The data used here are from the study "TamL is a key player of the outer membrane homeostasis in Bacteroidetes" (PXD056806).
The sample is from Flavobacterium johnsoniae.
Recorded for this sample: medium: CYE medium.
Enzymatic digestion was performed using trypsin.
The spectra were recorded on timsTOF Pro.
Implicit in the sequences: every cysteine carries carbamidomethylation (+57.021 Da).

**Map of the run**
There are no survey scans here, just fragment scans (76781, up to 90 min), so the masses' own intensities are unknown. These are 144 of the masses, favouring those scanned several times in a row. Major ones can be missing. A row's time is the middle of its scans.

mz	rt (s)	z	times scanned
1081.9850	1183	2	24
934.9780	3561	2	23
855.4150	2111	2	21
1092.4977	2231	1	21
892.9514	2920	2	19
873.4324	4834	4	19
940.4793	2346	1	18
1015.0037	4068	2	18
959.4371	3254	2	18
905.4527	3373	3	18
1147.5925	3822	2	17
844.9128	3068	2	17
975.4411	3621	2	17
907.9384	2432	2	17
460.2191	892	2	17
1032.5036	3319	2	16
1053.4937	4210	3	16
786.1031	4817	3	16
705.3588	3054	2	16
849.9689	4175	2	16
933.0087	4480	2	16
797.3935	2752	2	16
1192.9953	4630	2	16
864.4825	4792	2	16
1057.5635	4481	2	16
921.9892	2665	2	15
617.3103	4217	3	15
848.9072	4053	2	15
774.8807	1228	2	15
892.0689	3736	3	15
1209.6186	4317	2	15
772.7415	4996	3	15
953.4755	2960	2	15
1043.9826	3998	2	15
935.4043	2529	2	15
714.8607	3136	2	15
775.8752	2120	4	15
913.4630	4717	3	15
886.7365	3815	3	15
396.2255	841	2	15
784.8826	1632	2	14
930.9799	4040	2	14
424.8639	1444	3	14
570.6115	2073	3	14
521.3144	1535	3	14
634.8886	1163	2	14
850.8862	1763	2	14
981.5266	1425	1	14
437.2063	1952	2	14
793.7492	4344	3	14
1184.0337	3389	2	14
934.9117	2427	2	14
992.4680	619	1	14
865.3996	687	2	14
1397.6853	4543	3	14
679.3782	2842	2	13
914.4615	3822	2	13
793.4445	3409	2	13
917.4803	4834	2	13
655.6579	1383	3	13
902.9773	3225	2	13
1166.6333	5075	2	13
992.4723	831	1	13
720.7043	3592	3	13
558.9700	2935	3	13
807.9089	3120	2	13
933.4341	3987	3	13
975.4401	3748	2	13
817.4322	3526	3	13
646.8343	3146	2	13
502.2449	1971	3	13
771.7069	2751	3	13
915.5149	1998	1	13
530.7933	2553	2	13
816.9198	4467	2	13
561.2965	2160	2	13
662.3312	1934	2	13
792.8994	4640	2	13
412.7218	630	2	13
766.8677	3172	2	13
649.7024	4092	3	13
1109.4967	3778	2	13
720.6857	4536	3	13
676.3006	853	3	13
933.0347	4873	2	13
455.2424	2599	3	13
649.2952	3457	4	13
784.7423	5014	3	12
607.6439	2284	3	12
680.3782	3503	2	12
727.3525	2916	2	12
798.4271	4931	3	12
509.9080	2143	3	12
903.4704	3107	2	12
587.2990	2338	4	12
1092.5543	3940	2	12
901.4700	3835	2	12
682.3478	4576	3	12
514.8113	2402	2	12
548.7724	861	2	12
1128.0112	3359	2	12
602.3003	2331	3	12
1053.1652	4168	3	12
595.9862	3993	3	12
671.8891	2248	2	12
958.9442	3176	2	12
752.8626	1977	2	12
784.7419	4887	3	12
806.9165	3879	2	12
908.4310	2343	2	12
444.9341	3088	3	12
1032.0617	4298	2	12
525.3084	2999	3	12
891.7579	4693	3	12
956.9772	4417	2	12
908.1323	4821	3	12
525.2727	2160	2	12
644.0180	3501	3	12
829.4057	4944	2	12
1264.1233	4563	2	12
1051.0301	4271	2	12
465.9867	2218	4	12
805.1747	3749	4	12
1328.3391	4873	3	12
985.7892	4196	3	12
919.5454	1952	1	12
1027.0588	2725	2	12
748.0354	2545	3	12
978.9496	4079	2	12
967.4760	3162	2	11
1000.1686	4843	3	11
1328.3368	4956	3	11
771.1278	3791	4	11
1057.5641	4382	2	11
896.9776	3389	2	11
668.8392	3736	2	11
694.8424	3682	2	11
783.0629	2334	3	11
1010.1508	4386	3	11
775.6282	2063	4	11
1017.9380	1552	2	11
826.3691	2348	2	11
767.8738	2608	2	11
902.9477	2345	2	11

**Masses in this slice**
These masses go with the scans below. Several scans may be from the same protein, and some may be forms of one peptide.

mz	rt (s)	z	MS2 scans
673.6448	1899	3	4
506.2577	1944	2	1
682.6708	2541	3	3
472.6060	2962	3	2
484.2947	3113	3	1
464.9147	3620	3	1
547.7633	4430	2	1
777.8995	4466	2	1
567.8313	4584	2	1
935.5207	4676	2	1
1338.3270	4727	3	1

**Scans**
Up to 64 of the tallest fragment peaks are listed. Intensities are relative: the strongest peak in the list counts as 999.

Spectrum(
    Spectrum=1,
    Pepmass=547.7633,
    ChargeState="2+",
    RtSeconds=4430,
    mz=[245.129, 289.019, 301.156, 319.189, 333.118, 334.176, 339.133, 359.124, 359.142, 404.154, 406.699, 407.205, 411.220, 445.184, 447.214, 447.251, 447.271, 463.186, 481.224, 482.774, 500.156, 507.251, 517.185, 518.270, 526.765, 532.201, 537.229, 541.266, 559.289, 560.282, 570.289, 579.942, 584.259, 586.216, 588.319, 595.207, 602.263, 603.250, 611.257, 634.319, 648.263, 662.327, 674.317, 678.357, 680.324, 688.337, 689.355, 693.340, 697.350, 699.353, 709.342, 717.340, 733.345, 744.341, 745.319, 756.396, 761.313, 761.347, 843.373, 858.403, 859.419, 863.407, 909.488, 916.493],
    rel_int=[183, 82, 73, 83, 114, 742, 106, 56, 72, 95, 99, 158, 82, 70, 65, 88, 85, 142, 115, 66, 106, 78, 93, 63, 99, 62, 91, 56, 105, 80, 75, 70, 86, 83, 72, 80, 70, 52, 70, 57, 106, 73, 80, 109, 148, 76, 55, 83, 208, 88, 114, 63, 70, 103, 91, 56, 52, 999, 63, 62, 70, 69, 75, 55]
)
What each peak is: nothing assigned
Best match: not identified

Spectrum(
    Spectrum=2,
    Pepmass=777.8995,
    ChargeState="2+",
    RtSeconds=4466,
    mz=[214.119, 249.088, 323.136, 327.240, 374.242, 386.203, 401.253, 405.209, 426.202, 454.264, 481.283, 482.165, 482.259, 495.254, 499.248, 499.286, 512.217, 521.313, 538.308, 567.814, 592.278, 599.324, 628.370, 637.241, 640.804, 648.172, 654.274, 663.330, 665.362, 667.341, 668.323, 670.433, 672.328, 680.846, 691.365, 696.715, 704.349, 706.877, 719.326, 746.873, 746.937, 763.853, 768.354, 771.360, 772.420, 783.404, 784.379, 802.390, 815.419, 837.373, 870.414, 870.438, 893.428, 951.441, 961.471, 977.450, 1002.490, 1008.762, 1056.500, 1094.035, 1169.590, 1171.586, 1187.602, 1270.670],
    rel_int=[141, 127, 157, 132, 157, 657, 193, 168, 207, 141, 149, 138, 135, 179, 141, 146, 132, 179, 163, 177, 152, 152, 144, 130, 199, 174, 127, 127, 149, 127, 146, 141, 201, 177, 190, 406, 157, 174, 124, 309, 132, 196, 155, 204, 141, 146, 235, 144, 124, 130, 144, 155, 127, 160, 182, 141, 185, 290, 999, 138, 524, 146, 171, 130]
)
What each peak is: 374.242 [y3+ +INK], 521.313 [y4+ +F], 783.404 [y6+ +FD], 870.438 [y7+ +S], 1056.500 [y9+ +GE], 1169.590 [y10+ +L], 386.203 [b4+], 499.286 [b5+ +L], 481.283 [b5-H2O+], 482.259 [b5-NH3+], 538.308 [b6-H2O+], 667.341 [b7-H2O+], 668.323 [b7-NH3+]
Best match: TANVLGESFDFINK 90%

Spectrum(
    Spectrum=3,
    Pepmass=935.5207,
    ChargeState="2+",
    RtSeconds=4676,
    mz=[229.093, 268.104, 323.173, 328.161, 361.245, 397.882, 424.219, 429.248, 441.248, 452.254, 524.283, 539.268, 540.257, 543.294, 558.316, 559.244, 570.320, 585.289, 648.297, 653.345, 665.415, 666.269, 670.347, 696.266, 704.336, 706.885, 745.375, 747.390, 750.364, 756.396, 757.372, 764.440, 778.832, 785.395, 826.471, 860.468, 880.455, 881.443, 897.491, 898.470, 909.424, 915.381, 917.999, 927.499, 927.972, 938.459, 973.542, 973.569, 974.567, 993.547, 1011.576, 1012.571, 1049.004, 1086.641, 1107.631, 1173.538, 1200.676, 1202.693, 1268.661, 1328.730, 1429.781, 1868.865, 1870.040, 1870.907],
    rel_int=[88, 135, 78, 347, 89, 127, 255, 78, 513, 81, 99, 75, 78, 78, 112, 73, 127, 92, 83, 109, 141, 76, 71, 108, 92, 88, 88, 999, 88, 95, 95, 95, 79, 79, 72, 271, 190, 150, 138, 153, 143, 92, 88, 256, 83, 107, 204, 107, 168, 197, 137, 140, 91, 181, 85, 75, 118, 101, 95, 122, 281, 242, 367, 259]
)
What each peak is: 361.245 [y3+ +LTK], 747.390 [y7+], 860.468 [y8+ +I], 973.569 [y9+ +I], 1086.641 [y10+ +I], 1200.676 [y11+ +N], 1328.730 [y12+ +Q], 1429.781 [y13+ +T], 229.093 [b2+ +NN], 328.161 [b3+ +V], 441.248 [b4+ +L], 670.347 [b6+ +TQ], 897.491 [b8+ +NI], 706.885 [y13-NH3++], 424.219 [b4-NH3+], 524.283 [b5-H2O+], 880.455 [b8-NH3+], 993.547 [b9-NH3+], 1870.040 [parent+]
Best match: NNVLTQNIIIGAEELTK 99%

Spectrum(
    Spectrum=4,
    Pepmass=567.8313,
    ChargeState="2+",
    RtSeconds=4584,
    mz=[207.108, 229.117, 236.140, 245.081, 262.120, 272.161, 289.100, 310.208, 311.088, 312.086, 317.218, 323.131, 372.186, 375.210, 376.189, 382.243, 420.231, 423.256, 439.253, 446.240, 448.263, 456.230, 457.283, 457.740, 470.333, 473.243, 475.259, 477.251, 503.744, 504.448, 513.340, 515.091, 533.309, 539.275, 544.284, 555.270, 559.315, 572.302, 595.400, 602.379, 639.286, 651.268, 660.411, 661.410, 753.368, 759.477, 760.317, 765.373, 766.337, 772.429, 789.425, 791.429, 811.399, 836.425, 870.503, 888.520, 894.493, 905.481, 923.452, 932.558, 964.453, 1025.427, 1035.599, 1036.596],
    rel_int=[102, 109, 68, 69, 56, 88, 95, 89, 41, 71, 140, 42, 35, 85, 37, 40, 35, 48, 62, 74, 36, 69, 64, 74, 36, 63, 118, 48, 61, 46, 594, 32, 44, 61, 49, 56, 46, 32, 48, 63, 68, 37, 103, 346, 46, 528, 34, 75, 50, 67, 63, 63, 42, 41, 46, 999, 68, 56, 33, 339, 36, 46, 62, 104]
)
What each peak is: 317.218 [y3+ +LGK], 513.340 [y5+ +PV], 660.411 [y6+ +F], 759.477 [y7+ +V], 888.520 [y8+ +E], 1035.599 [y9+ +F], 376.189 [b3+ +VFE], 475.259 [b4+ +V], 870.503 [y8-H2O+], 559.315 [parent-NH3++], 229.117 [internal EV], 457.283 [internal FPVL], 473.243 [internal EVFP]
Best match: VFEVFPVLGK 99%

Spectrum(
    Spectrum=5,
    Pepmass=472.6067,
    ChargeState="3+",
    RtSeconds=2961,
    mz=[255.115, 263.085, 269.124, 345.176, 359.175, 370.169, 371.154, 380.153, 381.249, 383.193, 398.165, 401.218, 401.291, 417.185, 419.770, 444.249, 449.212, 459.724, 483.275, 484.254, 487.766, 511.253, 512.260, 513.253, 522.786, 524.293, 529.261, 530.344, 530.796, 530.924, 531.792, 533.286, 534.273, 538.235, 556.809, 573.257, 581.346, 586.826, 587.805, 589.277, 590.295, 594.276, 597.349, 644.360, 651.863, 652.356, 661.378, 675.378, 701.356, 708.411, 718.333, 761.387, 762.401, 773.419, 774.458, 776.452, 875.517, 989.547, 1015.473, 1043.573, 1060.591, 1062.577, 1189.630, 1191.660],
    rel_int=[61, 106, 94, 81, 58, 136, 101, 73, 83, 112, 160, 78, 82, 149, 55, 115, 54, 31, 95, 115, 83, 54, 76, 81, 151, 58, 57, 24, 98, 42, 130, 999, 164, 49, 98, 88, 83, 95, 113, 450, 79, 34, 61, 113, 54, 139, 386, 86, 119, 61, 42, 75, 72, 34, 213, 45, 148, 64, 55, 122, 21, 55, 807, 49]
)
What each peak is: 533.286 [y4+], 661.378 [y5+ +K], 774.458 [y6+ +I], 875.517 [y7+ +T], 989.547 [y8+ +N], 1060.591 [y9+ +A], 530.796 [y9++], 1189.630 [y10+ +E], 651.863 [y11++ +L], 644.360 [y5-NH3+], 1043.573 [y9-NH3+]
Best match: LLEANTIKPFNR 99%

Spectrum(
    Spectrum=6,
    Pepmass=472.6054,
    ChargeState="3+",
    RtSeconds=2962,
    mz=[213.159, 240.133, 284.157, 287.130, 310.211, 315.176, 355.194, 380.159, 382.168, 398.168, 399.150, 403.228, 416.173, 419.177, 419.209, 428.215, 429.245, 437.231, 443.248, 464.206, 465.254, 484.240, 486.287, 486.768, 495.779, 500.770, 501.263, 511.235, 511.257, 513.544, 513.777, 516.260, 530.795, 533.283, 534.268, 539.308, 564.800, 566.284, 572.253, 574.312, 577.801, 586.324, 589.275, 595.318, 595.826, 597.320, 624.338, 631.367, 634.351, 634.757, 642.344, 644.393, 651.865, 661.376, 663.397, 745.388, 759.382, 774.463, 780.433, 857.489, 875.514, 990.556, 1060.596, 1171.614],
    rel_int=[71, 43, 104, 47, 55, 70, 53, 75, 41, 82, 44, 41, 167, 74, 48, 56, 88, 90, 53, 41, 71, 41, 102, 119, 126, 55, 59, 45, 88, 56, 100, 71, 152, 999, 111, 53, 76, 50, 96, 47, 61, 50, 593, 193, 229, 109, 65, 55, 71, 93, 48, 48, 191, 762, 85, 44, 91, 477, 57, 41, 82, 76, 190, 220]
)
The same precursor as scan 5 and at about the same time. Recurring here: that scan's y4+, y5+, y6+, y7+, y9+, y9++ and y11++.
What each peak is: 533.283 [y4+], 661.376 [y5+ +K], 774.463 [y6+ +I], 875.514 [y7+ +T], 1060.596 [y9+ +AN], 530.795 [y9++], 595.318 [y10++ +E], 651.865 [y11++ +L], 642.344 [b6+], 419.209 [y3-NH3+], 516.260 [y4-NH3+], 857.489 [y7-H2O+], 429.245 [y7-H2O++], 486.768 [y8-NH3++], 1171.614 [y10-H2O+], 586.324 [y10-H2O++], 624.338 [b6-H2O+], 428.215 [internal LEAN]
Best match: LLEANTIKPFNR 99%

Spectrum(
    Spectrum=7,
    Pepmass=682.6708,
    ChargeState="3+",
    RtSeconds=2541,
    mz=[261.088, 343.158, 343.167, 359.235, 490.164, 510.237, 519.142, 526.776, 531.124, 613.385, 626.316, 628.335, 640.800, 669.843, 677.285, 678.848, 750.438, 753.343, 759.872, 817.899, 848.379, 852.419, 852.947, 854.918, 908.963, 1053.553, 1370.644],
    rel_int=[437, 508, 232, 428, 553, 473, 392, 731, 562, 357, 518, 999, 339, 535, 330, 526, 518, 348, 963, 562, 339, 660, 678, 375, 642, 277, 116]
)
What each peak is: 359.235 [y3+ +IAR], 526.776 [y10++], 759.872 [y14++], 852.419 [y16++ +AN], 908.963 [y17++ +I], 343.158 [b3+ +NDI], 669.843 [y13-NH3++], 510.237 [b5-H2O+]
Best match: NDIANYTTTTSDHGPVIAR 90%

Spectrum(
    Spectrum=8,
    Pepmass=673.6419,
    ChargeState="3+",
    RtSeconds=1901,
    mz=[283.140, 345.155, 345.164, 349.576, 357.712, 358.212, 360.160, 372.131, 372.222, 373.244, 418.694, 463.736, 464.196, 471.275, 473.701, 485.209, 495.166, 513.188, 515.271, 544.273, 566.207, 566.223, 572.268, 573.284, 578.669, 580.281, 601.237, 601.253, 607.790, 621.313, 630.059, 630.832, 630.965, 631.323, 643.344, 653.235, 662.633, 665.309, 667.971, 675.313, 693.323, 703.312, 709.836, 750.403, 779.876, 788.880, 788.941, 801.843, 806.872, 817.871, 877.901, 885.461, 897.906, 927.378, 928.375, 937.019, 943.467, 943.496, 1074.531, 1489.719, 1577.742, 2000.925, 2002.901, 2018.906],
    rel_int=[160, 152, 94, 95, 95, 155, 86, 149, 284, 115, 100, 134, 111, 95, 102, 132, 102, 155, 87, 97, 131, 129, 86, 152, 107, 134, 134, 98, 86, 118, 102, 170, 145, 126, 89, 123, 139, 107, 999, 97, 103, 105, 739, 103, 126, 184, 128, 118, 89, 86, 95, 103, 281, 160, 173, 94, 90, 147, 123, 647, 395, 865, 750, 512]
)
What each peak is: 372.222 [y4+], 357.712 [y7++ +DKV], 943.496 [y9+ +ND], 1074.531 [y10+ +M], 573.284 [y11++ +A], 709.836 [y13++ +CL], 1489.719 [y14+ +A], 788.880 [y15++ +S], 283.140 [b3+ +QPG], 601.237 [b6+ +CSA], 463.736 [y9-NH3++], 621.313 [y12-NH3++], 779.876 [y15-H2O++], 927.378 [b9-H2O+], 928.375 [b9-NH3+], 667.971 [parent-NH3+++], 2018.906 [parent+]
Best match: QPGCSACLAMNDDKVPAGK 99%

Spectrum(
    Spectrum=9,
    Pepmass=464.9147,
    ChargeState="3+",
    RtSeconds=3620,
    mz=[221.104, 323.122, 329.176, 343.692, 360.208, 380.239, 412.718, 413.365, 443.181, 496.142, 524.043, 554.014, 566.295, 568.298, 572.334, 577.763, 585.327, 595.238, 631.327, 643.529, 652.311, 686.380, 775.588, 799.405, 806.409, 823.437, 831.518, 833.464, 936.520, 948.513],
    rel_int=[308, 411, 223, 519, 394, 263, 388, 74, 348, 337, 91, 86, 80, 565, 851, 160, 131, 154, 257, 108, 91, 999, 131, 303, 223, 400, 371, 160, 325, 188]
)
What each peak is: 572.334 [y4+], 686.380 [y5+ +N], 343.692 [y5++], 823.437 [y6+ +H], 936.520 [y7+ +L], 806.409 [y6-NH3+], 631.327 [y10-H2O++]
Best match: LEDVLHNFHLR 90%

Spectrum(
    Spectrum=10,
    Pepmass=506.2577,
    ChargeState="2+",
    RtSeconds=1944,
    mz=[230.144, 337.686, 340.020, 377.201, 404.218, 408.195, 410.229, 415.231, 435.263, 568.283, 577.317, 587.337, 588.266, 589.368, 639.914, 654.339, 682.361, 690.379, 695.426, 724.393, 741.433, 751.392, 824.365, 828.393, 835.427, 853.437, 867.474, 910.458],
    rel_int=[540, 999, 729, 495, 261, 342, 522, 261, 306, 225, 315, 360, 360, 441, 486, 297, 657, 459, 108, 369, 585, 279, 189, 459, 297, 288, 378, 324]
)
What each peak is: 577.317 [y5+], 724.393 [y6+ +F], 853.437 [y7+ +E], 910.458 [y8+ +G], 835.427 [y7-H2O+]
Best match: TGEFSIETK 90%

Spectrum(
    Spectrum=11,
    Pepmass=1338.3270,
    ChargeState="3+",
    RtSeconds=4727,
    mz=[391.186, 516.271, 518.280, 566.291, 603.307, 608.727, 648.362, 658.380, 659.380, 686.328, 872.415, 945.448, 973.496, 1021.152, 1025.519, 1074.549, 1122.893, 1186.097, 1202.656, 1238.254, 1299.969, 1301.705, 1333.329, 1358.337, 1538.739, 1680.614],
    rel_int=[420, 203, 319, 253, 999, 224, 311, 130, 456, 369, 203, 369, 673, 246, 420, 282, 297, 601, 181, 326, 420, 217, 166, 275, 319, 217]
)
What each peak is: 516.271 [y5+], 603.307 [y6+ +S], 1538.739 [y14+], 658.380 [b7+], 1202.656 [b12+], 1301.705 [b13+ +V]
Best match: TVSVTGIGINPYVQGFNDANVLTNSGWTQYNVSGPTNK 60%

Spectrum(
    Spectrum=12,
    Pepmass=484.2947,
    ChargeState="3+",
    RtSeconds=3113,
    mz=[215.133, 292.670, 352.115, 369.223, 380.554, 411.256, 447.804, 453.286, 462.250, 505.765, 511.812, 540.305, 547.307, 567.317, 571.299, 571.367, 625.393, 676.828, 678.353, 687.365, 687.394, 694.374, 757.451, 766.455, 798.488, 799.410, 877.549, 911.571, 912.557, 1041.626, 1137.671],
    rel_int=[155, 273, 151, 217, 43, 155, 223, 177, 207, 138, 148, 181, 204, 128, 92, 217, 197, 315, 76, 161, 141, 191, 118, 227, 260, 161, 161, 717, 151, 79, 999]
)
What each peak is: 798.488 [y7+], 911.571 [y8+ +I], 1137.671 [y10+ +PE], 540.305 [b5+], 511.812 [y9-H2O++], 567.317 [internal PEIIN]
Best match: TIVPEIINQAPKK 90%

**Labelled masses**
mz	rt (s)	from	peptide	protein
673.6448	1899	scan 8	QPGCSACLAMNDDKVPAGK	leuC
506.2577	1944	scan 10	TGEFSIETK	Uncharacterized protein (A5FIJ6)
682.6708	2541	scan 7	NDIANYTTTTSDHGPVIAR	Endonuclease/exonuclease/phosphatase (A5FNW0)
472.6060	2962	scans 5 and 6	LLEANTIKPFNR	Uncharacterized protein (A5FIJ6)
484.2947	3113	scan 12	TIVPEIINQAPKK	Outer membrane protein beta-barrel domain-containing protein (A5FGZ4)
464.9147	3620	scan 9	LEDVLHNFHLR	TonB-dependent receptor (A5FLX2)
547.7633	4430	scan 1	no label	-
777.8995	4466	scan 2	TANVLGESFDFINK	Endonuclease/exonuclease/phosphatase (A5FNW0)
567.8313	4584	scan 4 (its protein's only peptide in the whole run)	VFEVFPVLGK	2TM domain-containing protein (A0A1M5JE71) (rests on one peptide)
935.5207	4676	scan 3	NNVLTQNIIIGAEELTK	Uncharacterized protein (A5FIJ6)
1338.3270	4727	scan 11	TVSVTGIGINPYVQGFNDANVLTNSGWTQYNVSGPTNK (uncertain)	Endonuclease/exonuclease/phosphatase (A5FNW0), if the peptide is right

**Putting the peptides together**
- Scans 2 and 7: 2 peptides of Endonuclease/exonuclease/phosphatase (Fjoh_0074, A5FNW0). These scans cover residues 243-256 and 1013-1031 of its 1133 residues. Scan 11 may belong here too.
- Scans 3, 5, 6 and 10: 3 peptides of Uncharacterized protein (Fjoh_1946, A5FIJ6). These scans cover residues 141-152, 175-183 and 215-231 of its 245 residues.